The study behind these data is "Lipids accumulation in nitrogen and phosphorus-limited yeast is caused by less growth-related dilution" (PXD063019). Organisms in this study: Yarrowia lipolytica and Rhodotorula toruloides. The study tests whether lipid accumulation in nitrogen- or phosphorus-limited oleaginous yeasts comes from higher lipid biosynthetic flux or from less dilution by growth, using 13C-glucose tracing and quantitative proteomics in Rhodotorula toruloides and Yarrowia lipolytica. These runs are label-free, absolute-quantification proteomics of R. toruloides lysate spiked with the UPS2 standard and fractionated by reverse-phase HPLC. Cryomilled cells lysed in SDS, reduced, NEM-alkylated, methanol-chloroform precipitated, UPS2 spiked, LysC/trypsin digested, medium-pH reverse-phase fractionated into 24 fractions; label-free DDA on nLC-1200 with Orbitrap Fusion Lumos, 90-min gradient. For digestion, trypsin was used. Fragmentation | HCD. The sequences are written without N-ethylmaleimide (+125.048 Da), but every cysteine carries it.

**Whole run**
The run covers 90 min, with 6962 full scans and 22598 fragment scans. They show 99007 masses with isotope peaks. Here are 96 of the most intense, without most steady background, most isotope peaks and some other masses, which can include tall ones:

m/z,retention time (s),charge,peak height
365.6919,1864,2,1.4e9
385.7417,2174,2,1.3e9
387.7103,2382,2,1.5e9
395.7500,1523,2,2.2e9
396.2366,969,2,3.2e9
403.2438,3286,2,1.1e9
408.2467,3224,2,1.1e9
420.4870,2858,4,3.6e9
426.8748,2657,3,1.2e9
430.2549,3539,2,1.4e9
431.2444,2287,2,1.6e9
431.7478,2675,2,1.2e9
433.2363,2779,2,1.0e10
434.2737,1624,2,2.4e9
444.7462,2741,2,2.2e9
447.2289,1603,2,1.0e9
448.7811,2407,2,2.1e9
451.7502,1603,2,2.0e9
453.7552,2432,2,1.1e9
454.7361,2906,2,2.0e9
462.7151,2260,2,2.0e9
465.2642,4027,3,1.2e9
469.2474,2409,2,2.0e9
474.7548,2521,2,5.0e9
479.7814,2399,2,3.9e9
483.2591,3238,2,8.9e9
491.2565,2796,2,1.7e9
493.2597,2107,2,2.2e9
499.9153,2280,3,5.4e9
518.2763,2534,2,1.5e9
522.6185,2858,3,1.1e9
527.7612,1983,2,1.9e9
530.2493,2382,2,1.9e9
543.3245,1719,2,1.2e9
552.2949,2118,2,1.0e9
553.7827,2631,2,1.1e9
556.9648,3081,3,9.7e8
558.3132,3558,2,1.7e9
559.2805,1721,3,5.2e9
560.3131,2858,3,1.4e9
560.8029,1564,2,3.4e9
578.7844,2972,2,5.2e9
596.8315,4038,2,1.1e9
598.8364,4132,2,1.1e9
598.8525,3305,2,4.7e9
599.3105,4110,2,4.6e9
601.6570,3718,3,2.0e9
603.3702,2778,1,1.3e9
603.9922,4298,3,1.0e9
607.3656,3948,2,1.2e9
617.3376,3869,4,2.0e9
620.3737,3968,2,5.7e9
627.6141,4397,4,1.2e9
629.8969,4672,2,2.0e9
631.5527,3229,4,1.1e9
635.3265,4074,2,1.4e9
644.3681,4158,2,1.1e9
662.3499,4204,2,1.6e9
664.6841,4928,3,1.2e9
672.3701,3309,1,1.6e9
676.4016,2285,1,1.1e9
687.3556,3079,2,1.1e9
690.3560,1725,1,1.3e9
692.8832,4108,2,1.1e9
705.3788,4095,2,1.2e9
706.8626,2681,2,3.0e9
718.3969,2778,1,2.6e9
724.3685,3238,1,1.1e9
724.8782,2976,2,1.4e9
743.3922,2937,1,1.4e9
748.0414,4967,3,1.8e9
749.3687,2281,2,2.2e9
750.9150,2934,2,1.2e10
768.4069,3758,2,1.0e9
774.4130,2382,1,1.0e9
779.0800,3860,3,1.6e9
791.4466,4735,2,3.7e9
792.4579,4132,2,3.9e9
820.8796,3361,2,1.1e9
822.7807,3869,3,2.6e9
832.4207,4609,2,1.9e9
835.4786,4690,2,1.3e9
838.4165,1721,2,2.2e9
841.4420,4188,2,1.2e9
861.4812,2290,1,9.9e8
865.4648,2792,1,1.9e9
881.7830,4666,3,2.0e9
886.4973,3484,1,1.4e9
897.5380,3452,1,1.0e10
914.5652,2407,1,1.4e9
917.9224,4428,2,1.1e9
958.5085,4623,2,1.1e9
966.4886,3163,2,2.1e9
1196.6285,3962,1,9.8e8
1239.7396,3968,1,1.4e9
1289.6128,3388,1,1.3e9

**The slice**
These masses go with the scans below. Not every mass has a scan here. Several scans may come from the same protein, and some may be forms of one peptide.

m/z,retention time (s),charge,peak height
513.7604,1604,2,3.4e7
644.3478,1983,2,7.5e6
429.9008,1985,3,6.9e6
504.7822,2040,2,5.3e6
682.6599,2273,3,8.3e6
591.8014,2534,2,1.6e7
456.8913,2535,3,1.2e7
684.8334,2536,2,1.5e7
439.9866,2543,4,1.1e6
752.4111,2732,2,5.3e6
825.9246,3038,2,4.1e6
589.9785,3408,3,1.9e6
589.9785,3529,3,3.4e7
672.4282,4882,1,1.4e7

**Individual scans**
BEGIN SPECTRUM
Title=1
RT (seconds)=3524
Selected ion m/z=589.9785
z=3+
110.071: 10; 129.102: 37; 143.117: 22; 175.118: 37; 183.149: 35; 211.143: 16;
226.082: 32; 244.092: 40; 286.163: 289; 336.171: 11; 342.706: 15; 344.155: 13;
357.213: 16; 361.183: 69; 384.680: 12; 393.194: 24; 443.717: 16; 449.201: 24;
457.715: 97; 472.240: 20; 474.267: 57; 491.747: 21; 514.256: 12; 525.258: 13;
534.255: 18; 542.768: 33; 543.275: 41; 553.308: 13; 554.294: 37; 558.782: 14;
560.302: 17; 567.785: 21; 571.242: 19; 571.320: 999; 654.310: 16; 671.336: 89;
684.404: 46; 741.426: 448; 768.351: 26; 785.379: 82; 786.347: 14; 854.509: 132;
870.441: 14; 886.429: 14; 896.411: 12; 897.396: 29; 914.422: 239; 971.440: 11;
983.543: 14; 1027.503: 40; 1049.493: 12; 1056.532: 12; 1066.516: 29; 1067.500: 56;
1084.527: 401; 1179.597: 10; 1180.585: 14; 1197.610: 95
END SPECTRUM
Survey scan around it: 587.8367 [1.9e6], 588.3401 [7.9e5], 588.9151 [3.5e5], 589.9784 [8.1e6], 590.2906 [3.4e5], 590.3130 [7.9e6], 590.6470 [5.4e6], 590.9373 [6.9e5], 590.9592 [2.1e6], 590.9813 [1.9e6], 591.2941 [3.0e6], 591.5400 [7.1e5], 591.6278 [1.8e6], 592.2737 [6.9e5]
Interpretation: KLDDAQNELGIPLGER
Confidence in the match: very strong, 99%
Competing matches: none in contention
Assignments:
m/z 175.118: y(1)
m/z 183.149: internal IP-28
m/z 211.143: internal IP
m/z 226.082: internal NE-18
m/z 244.092: internal NE
m/z 286.163: y(5)^2
m/z 336.171: b(6)^2
m/z 342.706: y(6)^2
m/z 344.155: y(3)-17
m/z 357.213: b(3)
m/z 361.183: y(3)
m/z 384.680: b(7)-17^2
m/z 393.194: b(7)^2
m/z 449.201: b(8)-17^2
m/z 457.715: b(8)^2
m/z 472.240: b(4)
m/z 474.267: y(4)
m/z 514.256: b(9)^2
m/z 534.255: b(10)-17^2
m/z 542.768: b(10)^2
m/z 543.275: b(5)
m/z 553.308: y(5)-18
m/z 554.294: y(5)-17
m/z 571.320: y(5)
m/z 654.310: b(6)-17
m/z 671.336: b(6)
m/z 684.404: y(6)
m/z 741.426: y(7)
m/z 768.351: b(7)-17
m/z 785.379: b(7)
m/z 854.509: y(8)
m/z 886.429: a(8)
m/z 896.411: b(8)-18
m/z 897.396: b(8)-17
m/z 914.422: b(8)
m/z 983.543: y(9)
m/z 1027.503: b(9)
m/z 1056.532: a(10)
m/z 1066.516: b(10)-18
m/z 1067.500: b(10)-17
m/z 1084.527: b(10)
m/z 1179.597: b(11)-18
m/z 1180.585: b(11)-17
m/z 1197.610: b(11)

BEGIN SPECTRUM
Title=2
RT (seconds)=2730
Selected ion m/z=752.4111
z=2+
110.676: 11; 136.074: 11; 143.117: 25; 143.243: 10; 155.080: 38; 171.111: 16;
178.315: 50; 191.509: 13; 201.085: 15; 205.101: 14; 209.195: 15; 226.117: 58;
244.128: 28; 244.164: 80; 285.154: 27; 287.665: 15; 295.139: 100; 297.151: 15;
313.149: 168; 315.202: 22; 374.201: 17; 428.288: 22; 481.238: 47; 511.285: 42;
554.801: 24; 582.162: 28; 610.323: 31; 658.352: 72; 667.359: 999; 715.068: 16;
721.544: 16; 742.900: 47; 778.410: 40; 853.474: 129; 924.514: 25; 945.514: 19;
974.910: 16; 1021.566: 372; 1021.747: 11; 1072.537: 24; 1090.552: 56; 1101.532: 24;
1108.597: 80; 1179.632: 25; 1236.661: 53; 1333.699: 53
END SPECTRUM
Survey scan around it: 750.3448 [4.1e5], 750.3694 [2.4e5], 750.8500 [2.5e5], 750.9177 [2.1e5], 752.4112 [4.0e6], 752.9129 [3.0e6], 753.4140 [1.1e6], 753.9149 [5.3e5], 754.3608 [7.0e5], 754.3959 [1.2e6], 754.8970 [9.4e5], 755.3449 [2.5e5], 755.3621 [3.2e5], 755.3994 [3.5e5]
Interpretation: AVPGASPAPGAAELAPK
Confidence in the match: very strong, 99%
Competing matches: none in contention
Assignments:
m/z 143.117: a(2)
m/z 155.080: internal PG
m/z 171.111: b(2)
m/z 201.085: internal AE
m/z 226.117: internal PGA
m/z 244.164: y(2)
m/z 313.149: internal PGAS
m/z 315.202: y(3)
m/z 428.288: y(4)
m/z 481.238: internal PGASPA
m/z 511.285: y(11)^2
m/z 554.801: y(12)^2
m/z 610.323: y(14)-17^2
m/z 658.352: y(15)-18^2
m/z 667.359: y(15)^2
m/z 853.474: y(9)
m/z 924.514: y(10)
m/z 1021.566: y(11)
m/z 1108.597: y(12)
m/z 1179.632: y(13)
m/z 1236.661: y(14)
m/z 1333.699: y(15)

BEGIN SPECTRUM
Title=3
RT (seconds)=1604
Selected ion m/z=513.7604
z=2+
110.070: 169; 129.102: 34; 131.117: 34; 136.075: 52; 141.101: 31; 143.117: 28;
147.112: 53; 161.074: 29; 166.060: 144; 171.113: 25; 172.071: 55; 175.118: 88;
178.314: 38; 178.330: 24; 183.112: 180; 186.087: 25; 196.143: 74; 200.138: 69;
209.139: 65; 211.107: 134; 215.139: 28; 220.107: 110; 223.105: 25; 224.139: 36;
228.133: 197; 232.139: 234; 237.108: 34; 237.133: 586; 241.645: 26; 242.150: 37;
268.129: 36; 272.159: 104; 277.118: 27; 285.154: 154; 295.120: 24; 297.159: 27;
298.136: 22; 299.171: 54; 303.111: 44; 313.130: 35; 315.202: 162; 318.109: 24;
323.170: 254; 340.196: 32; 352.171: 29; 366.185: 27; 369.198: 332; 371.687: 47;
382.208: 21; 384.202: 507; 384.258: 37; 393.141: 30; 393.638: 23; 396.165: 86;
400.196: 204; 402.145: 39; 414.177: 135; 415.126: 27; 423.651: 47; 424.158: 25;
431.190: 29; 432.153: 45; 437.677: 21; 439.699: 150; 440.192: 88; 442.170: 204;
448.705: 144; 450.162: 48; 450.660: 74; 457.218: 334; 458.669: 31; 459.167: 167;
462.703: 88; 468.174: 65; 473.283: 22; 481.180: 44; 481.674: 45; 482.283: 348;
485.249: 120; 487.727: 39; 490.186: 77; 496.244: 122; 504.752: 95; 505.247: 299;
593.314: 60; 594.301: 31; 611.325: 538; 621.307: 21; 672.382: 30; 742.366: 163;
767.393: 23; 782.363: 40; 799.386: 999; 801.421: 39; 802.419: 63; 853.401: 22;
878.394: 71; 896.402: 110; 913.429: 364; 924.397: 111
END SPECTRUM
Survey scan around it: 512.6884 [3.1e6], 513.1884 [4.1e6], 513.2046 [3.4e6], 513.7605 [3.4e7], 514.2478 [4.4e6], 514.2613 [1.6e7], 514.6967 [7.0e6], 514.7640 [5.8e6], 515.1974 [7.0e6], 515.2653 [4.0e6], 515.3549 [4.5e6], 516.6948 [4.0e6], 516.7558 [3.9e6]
Interpretation: LNGMELHGR
Confidence in the match: very strong, 99%
Competing matches: none in contention
Assignments:
m/z 110.070: immonium H
m/z 172.071: internal NG
m/z 175.118: y(1)
m/z 200.138: a(2)
m/z 211.107: b(2)-17
m/z 228.133: b(2)
m/z 232.139: y(2)
m/z 241.645: y(4)^2
m/z 268.129: b(3)-17
m/z 285.154: b(3)
m/z 297.159: y(5)-18^2
m/z 303.111: internal NGM
m/z 318.109: internal GME
m/z 352.171: y(3)-17
m/z 369.198: y(3)
m/z 371.687: y(6)^2
m/z 400.196: y(7)^2
m/z 432.153: internal NGME
m/z 448.705: y(8)-17^2
m/z 457.218: y(8)^2
m/z 482.283: y(4)
m/z 504.752: prec-18^2
m/z 505.247: prec-17^2
m/z 593.314: y(5)-18
m/z 594.301: y(5)-17
m/z 611.325: y(5)
m/z 742.366: y(6)
m/z 782.363: y(7)-17
m/z 799.386: y(7)
m/z 896.402: y(8)-17
m/z 913.429: y(8)

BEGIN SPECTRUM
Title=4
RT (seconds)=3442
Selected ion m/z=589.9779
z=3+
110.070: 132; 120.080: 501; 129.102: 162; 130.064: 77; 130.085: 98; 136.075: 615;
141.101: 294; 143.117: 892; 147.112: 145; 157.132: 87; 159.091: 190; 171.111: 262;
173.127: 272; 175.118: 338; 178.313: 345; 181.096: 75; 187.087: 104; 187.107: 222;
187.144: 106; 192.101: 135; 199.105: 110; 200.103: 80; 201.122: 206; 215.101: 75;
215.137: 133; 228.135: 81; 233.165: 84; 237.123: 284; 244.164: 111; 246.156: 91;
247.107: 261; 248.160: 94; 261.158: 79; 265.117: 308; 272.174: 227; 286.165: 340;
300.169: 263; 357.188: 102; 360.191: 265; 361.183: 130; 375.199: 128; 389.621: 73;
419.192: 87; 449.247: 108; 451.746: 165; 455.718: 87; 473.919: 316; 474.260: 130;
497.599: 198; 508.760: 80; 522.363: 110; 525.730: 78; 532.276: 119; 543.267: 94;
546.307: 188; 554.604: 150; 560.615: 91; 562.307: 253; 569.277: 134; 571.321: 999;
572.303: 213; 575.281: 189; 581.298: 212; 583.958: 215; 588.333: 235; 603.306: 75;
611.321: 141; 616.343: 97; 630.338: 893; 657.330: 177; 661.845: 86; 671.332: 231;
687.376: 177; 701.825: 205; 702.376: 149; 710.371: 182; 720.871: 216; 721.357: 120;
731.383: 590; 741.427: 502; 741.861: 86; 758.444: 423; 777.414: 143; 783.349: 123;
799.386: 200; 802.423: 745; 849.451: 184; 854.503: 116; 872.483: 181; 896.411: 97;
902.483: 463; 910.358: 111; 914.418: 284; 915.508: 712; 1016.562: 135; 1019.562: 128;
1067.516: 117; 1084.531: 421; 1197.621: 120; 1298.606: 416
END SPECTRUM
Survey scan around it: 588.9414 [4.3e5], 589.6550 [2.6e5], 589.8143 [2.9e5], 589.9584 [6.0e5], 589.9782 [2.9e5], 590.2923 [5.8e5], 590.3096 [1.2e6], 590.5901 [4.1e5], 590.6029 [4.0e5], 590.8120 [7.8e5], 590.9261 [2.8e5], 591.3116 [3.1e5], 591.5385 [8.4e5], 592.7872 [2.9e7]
The same precursor as scan 1. Recurring here: that scan's b(11), y(1), y(3), y(4), y(5), y(5)^2, y(7) and y(8).
Interpretation: KLDDAQNELGIPLGER
Confidence in the match: very strong, 99%
Competing matches: none in contention
Assignments:
m/z 175.118: y(1)
m/z 181.096: y(3)^2
m/z 286.165: y(5)^2
m/z 361.183: y(3)
m/z 474.260: y(4)
m/z 543.267: b(5)
m/z 571.321: y(5)
m/z 671.332: b(6)
m/z 741.427: y(7)
m/z 854.503: y(8)
m/z 896.411: b(8)-18
m/z 914.418: b(8)
m/z 1067.516: b(10)-17
m/z 1084.531: b(10)
m/z 1197.621: b(11)

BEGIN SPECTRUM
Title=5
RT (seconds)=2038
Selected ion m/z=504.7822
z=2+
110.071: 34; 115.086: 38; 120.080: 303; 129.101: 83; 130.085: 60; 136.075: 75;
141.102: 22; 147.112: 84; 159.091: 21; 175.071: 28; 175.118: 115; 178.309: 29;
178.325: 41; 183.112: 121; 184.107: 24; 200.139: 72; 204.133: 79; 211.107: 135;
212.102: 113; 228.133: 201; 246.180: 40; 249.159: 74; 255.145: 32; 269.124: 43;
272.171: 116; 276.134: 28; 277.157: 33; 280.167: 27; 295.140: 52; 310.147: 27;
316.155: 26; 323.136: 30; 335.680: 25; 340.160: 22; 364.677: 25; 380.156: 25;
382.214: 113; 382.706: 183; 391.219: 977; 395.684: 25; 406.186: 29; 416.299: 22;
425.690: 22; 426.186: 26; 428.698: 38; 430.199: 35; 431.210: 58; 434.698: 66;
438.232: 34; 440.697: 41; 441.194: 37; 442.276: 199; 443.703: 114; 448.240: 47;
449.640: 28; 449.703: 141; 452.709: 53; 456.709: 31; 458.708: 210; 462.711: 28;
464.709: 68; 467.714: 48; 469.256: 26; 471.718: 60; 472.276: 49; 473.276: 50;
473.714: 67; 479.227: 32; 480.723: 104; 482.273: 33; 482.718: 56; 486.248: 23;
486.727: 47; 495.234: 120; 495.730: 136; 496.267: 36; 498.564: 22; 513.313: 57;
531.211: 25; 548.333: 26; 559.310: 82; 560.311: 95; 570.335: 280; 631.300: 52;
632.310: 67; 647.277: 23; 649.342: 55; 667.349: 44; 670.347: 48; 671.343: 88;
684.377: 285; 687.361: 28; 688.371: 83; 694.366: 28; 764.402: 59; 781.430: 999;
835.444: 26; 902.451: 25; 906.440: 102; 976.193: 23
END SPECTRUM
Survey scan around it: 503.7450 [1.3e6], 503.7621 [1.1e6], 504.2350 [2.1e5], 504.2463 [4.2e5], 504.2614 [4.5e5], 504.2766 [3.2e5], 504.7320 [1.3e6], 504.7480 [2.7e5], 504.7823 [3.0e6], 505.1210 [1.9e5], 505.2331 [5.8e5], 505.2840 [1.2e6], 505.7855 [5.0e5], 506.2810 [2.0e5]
Interpretation: LNPNGAGLPR
Confidence in the match: very strong, 99%
Competing matches: none in contention
Assignments:
m/z 175.118: y(1)
m/z 184.107: internal NP-28
m/z 200.139: a(2)
m/z 211.107: b(2)-17
m/z 212.102: internal NP
m/z 228.133: b(2)
m/z 255.145: y(2)-17
m/z 269.124: internal PNG
m/z 272.171: y(2)
m/z 277.157: y(6)-17^2
m/z 340.160: internal PNGA
m/z 382.706: y(8)-17^2
m/z 391.219: y(8)^2
m/z 442.276: y(4)
m/z 448.240: y(9)^2
m/z 479.227: b(5)-17
m/z 496.267: prec-17^2
m/z 513.313: y(5)
m/z 570.335: y(6)
m/z 667.349: y(7)-17
m/z 684.377: y(7)
m/z 764.402: y(8)-17
m/z 781.430: y(8)

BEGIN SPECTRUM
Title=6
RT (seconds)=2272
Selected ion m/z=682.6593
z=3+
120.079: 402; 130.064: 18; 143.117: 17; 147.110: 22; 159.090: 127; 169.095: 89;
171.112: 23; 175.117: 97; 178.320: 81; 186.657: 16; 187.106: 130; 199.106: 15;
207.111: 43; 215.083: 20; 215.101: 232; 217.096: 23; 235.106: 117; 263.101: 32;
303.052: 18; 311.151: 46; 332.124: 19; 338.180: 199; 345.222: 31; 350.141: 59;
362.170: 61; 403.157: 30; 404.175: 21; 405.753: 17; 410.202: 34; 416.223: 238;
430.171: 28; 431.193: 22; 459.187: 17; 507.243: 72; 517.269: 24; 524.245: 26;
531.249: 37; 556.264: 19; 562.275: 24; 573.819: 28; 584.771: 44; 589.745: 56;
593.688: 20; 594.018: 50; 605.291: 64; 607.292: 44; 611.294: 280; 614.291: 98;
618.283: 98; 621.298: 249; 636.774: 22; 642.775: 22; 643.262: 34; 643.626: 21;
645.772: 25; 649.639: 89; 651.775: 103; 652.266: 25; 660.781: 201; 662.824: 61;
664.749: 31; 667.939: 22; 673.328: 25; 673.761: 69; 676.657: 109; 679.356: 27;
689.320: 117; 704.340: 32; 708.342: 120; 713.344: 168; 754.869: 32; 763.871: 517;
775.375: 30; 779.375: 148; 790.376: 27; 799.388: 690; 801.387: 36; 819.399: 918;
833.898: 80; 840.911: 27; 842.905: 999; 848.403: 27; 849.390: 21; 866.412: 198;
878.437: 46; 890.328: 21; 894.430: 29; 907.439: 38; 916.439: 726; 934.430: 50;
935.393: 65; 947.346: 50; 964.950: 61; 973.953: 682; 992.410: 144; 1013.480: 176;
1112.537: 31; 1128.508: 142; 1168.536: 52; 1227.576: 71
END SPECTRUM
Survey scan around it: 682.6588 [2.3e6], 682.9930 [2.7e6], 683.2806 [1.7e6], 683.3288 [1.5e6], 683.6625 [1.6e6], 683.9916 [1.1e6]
Interpretation: VDFSATTRPHDPTPGEYR
Confidence in the match: very strong, 99%
Competing matches: none in contention
Assignments:
m/z 120.079: immonium F
m/z 171.112: internal PT-28
m/z 175.117: y(1)
m/z 187.106: a(2)
m/z 199.106: internal PT
m/z 207.111: internal FS-28
m/z 215.101: b(2)
m/z 217.096: internal FS-18
m/z 235.106: internal FS
m/z 263.101: internal DF
m/z 311.151: y(5)^2
m/z 338.180: y(2)
m/z 362.170: b(3)
m/z 410.202: y(7)^2
m/z 431.193: b(4)-18
m/z 524.245: y(4)
m/z 562.275: y(15)^3
m/z 584.771: y(10)^2
m/z 605.291: b(11)-18^2
m/z 611.294: y(16)^3
m/z 614.291: b(11)^2
m/z 649.639: y(17)^3
m/z 662.824: b(12)^2
m/z 676.657: prec-18^3
m/z 704.340: y(6)-18
m/z 713.344: b(13)^2
m/z 754.869: y(13)-18^2
m/z 763.871: y(13)^2
m/z 790.376: b(15)^2
m/z 799.388: y(14)^2
m/z 801.387: y(7)-18
m/z 819.399: y(7)
m/z 833.898: y(15)-18^2
m/z 842.905: y(15)^2
m/z 878.437: b(8)
m/z 907.439: y(16)-18^2
m/z 916.439: y(16)^2
m/z 934.430: y(8)
m/z 964.950: y(17)-18^2
m/z 973.953: y(17)^2
m/z 1112.537: b(10)
m/z 1168.536: y(10)
m/z 1227.576: b(11)

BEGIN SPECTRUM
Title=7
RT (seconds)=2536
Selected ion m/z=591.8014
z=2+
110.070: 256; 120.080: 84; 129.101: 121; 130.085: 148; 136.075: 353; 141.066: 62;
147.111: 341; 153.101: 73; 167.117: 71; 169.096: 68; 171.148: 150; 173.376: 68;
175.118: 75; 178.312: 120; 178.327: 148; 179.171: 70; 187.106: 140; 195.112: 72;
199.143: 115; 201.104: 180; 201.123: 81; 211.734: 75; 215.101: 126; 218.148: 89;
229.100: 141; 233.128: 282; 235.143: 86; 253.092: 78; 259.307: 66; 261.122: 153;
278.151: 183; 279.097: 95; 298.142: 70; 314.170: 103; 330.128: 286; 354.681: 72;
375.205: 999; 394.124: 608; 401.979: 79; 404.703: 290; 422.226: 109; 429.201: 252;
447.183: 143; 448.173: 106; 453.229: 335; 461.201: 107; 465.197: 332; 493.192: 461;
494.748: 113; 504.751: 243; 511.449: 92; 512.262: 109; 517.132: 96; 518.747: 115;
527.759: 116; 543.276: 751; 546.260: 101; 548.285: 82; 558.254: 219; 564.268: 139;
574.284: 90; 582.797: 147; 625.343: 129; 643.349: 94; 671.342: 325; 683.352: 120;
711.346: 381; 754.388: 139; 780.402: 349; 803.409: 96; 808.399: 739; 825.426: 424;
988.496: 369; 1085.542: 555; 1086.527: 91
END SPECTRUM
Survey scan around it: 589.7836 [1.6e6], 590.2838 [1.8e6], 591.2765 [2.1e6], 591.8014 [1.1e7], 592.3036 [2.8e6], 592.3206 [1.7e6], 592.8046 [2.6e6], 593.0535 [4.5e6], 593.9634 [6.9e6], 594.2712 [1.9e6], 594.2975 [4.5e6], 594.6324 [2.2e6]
Interpretation: PPYAELHPMK
Confidence in the match: very strong, 99%
Competing matches: none in contention
Assignments:
m/z 110.070: immonium H
m/z 129.101: y(1)-18
m/z 130.085: y(1)-17
m/z 136.075: immonium Y
m/z 147.111: y(1)
m/z 167.117: a(2)
m/z 195.112: b(2)
m/z 201.104: internal PM-28
m/z 229.100: internal PM
m/z 261.122: y(2)-17
m/z 278.151: y(2)
m/z 314.170: internal AEL
m/z 375.205: y(3)
m/z 404.703: b(7)^2
m/z 453.229: b(8)^2
m/z 461.201: internal PYAE
m/z 494.748: y(8)^2
m/z 512.262: y(4)
m/z 518.747: b(9)^2
m/z 543.276: y(9)^2
m/z 558.254: b(5)
m/z 574.284: internal PYAEL
m/z 582.797: prec-18^2
m/z 625.343: y(5)
m/z 671.342: b(6)
m/z 711.346: internal PYAELH
m/z 754.388: y(6)
m/z 780.402: a(7)
m/z 808.399: b(7)
m/z 825.426: y(7)
m/z 988.496: y(8)
m/z 1085.542: y(9)

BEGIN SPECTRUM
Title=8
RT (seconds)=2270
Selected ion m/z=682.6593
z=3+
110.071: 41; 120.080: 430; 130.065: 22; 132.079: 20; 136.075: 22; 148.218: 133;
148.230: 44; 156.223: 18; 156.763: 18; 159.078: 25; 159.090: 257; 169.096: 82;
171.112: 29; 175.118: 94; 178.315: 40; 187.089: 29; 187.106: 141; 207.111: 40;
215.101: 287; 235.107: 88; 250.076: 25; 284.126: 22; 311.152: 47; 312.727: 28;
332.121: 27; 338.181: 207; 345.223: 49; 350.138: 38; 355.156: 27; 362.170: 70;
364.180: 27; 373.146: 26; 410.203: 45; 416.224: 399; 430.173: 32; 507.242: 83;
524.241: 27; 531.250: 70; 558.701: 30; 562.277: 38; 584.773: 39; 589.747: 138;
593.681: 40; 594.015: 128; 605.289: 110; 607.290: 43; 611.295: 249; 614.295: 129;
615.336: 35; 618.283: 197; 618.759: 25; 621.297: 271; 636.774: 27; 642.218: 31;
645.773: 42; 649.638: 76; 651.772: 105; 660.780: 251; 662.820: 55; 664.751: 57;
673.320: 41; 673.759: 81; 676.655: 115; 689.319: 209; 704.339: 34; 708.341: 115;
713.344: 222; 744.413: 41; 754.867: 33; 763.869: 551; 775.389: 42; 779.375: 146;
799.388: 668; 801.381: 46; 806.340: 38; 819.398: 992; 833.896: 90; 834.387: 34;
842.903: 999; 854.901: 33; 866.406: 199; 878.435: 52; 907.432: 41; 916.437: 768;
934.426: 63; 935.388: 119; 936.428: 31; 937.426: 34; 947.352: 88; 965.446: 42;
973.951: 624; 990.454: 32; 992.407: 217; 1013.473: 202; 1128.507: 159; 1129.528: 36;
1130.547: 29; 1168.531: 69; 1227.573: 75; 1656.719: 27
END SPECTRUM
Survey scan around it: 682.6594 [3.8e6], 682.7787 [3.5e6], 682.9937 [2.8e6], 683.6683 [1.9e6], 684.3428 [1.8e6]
Same precursor as scan 6 and at about the same time. Recurring here: that scan's y(10)^2, y(13)^2, y(14)^2, y(15)^2, y(16)^2, y(16)^3, y(17)^2 and y(17)^3.
Interpretation: VDFSATTRPHDPTPGEYR
Confidence in the match: very strong, 99%
Competing matches: none in contention
Assignments:
m/z 110.071: immonium H
m/z 120.080: immonium F
m/z 136.075: immonium Y
m/z 159.078: internal SA
m/z 175.118: y(1)
m/z 187.106: a(2)
m/z 207.111: internal FS-28
m/z 215.101: b(2)
m/z 235.107: internal FS
m/z 311.152: y(5)^2
m/z 338.181: y(2)
m/z 362.170: b(3)
m/z 410.203: y(7)^2
m/z 524.241: y(4)
m/z 584.773: y(10)^2
m/z 605.289: b(11)-18^2
m/z 611.295: y(16)^3
m/z 614.295: b(11)^2
m/z 649.638: y(17)^3
m/z 662.820: b(12)^2
m/z 676.655: prec-18^3
m/z 713.344: b(13)^2
m/z 754.867: y(13)-18^2
m/z 763.869: y(13)^2
m/z 799.388: y(14)^2
m/z 801.381: y(7)-18
m/z 819.398: y(7)
m/z 833.896: y(15)-18^2
m/z 834.387: y(15)-17^2
m/z 842.903: y(15)^2
m/z 854.901: b(16)^2
m/z 878.435: b(8)
m/z 907.432: y(16)-18^2
m/z 916.437: y(16)^2
m/z 934.426: y(8)
m/z 936.428: b(17)^2
m/z 965.446: y(17)-17^2
m/z 973.951: y(17)^2
m/z 1168.531: y(10)
m/z 1227.573: b(11)

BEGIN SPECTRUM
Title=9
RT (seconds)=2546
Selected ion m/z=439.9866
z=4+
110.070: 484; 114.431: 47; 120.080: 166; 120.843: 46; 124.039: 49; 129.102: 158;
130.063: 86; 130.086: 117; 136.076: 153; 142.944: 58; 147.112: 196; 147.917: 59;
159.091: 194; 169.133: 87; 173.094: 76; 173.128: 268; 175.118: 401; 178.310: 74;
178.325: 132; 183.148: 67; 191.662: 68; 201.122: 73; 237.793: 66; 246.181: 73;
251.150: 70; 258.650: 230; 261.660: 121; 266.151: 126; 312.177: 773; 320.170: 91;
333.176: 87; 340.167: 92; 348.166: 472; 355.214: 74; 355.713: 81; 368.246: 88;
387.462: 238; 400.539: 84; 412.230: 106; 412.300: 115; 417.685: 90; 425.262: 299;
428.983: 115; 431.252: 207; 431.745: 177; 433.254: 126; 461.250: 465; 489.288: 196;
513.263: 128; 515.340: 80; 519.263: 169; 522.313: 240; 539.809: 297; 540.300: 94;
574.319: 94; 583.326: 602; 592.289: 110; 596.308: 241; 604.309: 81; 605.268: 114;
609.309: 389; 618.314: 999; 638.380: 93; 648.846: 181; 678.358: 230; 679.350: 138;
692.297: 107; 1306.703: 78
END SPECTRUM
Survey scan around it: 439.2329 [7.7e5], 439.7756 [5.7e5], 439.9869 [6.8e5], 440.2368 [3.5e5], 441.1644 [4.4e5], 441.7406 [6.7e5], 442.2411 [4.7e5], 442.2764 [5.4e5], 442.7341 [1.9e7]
Interpretation: (pyro)-QVHLMSTTRPTPLHR
Confidence in the match: very strong, 99%
Competing matches: none in contention
Assignments:
m/z 110.070: immonium H
m/z 175.118: y(1)
m/z 251.150: internal HL
m/z 261.660: y(4)^2
m/z 312.177: y(2)
m/z 320.170: a(3)
m/z 340.167: b(6)^2
m/z 348.166: b(3)
m/z 387.462: y(13)^4
m/z 412.230: y(14)^4
m/z 425.262: y(3)
m/z 433.254: a(4)
m/z 461.250: b(4)
m/z 489.288: y(8)^2
m/z 519.263: b(9)^2
m/z 522.313: y(4)
m/z 539.809: y(9)^2
m/z 574.319: y(10)-18^2
m/z 583.326: y(10)^2
m/z 592.289: b(5)
m/z 609.309: b(11)-18^2
m/z 618.314: b(11)^2
m/z 648.846: y(11)^2

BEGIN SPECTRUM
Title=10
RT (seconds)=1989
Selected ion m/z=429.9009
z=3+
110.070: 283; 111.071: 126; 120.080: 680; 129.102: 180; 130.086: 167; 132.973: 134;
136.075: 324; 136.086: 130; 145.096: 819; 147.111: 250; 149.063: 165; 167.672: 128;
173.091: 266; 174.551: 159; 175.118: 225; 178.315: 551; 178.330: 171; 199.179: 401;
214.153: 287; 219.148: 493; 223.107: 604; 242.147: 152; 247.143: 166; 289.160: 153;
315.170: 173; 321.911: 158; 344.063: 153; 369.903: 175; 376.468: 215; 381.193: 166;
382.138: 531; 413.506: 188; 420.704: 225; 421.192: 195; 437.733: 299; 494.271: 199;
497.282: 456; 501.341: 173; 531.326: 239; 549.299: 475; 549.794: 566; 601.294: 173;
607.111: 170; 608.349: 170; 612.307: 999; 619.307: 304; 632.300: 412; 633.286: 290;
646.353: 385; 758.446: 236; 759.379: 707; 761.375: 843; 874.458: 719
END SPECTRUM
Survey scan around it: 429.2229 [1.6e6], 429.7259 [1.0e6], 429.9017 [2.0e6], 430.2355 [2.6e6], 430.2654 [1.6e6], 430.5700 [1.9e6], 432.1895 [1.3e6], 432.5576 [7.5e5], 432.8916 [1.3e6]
Interpretation: TAQLIDDEVRK
Confidence in the match: very strong, 99%
Competing matches: none in contention
Assignments:
m/z 129.102: y(1)-18
m/z 130.086: y(1)-17
m/z 145.096: a(2)
m/z 147.111: y(1)
m/z 173.091: b(2)
m/z 315.170: y(5)-17^2
m/z 381.193: y(6)^2
m/z 437.733: y(7)^2
m/z 494.271: y(8)^2
m/z 531.326: y(4)
m/z 549.299: y(9)-18^2
m/z 549.794: y(9)-17^2
m/z 646.353: y(5)
m/z 761.375: y(6)
m/z 874.458: y(7)

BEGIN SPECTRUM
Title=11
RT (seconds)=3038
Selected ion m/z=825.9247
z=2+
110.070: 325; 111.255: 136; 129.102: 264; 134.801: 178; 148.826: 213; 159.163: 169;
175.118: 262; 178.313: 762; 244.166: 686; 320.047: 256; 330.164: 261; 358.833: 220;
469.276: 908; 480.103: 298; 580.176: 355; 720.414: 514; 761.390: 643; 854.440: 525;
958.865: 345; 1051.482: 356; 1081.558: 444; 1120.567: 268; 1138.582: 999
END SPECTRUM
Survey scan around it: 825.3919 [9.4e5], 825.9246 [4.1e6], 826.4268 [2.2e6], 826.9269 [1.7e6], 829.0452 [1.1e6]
Interpretation: GVEGGLGGGIGNDVPQPK
Confidence in the match: strong, 90%
Competing matches: none in contention
Assignments:
m/z 129.102: a(2)
m/z 244.166: y(2)
m/z 469.276: y(4)
m/z 854.440: b(11)
m/z 1081.558: y(11)
m/z 1120.567: y(12)-18
m/z 1138.582: y(12)

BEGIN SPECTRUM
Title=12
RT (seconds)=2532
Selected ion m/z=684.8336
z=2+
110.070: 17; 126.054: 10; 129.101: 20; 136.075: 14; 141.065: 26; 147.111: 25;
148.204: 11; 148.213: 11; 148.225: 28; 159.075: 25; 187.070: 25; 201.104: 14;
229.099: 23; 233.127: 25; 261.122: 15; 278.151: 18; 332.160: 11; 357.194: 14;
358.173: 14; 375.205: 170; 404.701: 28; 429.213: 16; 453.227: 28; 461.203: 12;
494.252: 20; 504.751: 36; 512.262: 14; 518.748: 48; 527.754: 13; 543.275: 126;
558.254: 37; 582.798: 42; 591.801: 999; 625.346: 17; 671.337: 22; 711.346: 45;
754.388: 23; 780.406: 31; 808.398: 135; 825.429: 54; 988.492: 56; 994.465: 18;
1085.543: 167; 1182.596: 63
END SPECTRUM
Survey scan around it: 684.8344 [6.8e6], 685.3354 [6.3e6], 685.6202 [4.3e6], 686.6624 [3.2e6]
Relative to scan 7, the neutral mass is about 186.06 Da heavier. The peaks in common include that scan's y(3), y(4), y(5), y(6), y(7), y(8), y(9) and y(9)^2. Shifted by that mass: scan 7's b(7) to 994.465 (b(9) here).
Interpretation: GEPPYAELHPMK
Confidence in the match: very strong, 99%
Competing matches: none in contention
Assignments:
m/z 110.070: immonium H
m/z 129.101: y(1)-18
m/z 136.075: immonium Y
m/z 147.111: y(1)
m/z 159.075: a(2)
m/z 187.070: b(2)
m/z 201.104: internal PM-28
m/z 229.099: internal PM
m/z 261.122: y(2)-17
m/z 278.151: y(2)
m/z 332.160: internal PYA
m/z 357.194: y(3)-18
m/z 358.173: y(3)-17
m/z 375.205: y(3)
m/z 404.701: y(7)-17^2
m/z 429.213: internal PPYA
m/z 461.203: internal PYAE
m/z 494.252: y(4)-18
m/z 512.262: y(4)
m/z 543.275: y(9)^2
m/z 558.254: internal PPYAE
m/z 582.798: y(10)-18^2
m/z 591.801: y(10)^2
m/z 625.346: y(5)
m/z 671.337: internal PPYAEL
m/z 711.346: internal PYAELH
m/z 754.388: y(6)
m/z 808.398: y(7)-17
m/z 825.429: y(7)
m/z 988.492: y(8)
m/z 994.465: b(9)
m/z 1085.543: y(9)
m/z 1182.596: y(10)

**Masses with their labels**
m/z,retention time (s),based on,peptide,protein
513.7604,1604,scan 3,LNGMELHGR,RRM domain-containing protein (A0A2T0A2U8)
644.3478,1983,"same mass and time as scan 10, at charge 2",TAQLIDDEVRK,Proteophosphoglycan ppg4 (A0A0K3C7B6)
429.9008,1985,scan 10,TAQLIDDEVRK,Proteophosphoglycan ppg4 (A0A0K3C7B6)
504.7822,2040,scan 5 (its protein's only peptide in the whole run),LNPNGAGLPR,Alpha/Beta hydrolase fold (A0A2T0A418) (rests on one peptide)
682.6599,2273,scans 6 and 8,VDFSATTRPHDPTPGEYR,RRM domain-containing protein (A0A2T0A2U8)
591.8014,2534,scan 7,PPYAELHPMK,non-specific serine/threonine protein kinase (A0A061ARQ1)
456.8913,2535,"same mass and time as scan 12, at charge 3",GEPPYAELHPMK,non-specific serine/threonine protein kinase (A0A061ARQ1)
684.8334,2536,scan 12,GEPPYAELHPMK,non-specific serine/threonine protein kinase (A0A061ARQ1)
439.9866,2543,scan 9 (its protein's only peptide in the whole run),(pyro)-QVHLMSTTRPTPLHR,Cation efflux protein transmembrane domain-containing protein (A0A0K3CEK9) (rests on one peptide)
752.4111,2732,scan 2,AVPGASPAPGAAELAPK,Proteophosphoglycan ppg4 (A0A0K3C7B6)
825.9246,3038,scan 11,GVEGGLGGGIGNDVPQPK,Proteophosphoglycan ppg4 (A0A0K3C7B6) (or a close relative)
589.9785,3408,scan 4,KLDDAQNELGIPLGER,Proteophosphoglycan ppg4 (A0A0K3C7B6)
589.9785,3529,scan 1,KLDDAQNELGIPLGER,Proteophosphoglycan ppg4 (A0A0K3C7B6)
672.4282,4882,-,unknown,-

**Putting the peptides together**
- Scans 1, 2, 4, 10 and 11: 4 peptides of Proteophosphoglycan ppg4 (FGENESH: predicted gene_2.624, A0A0K3C7B6). These scans cover residues 77-93, 241-256, 842-852 and 927-944 of its 955 residues. 1 of the peptides could also come from a close relative.
- Scans 3, 6 and 8: 2 peptides of RRM domain-containing protein (AAT19DRAFT_9652, A0A2T0A2U8). These scans cover residues 64-72 and 76-93 of its 260 residues.
- Scans 7 and 12: 2 peptides of non-specific serine/threonine protein kinase (RHTO0S_03e01816g, A0A061ARQ1). These scans cover residues 271-282 of its 606 residues.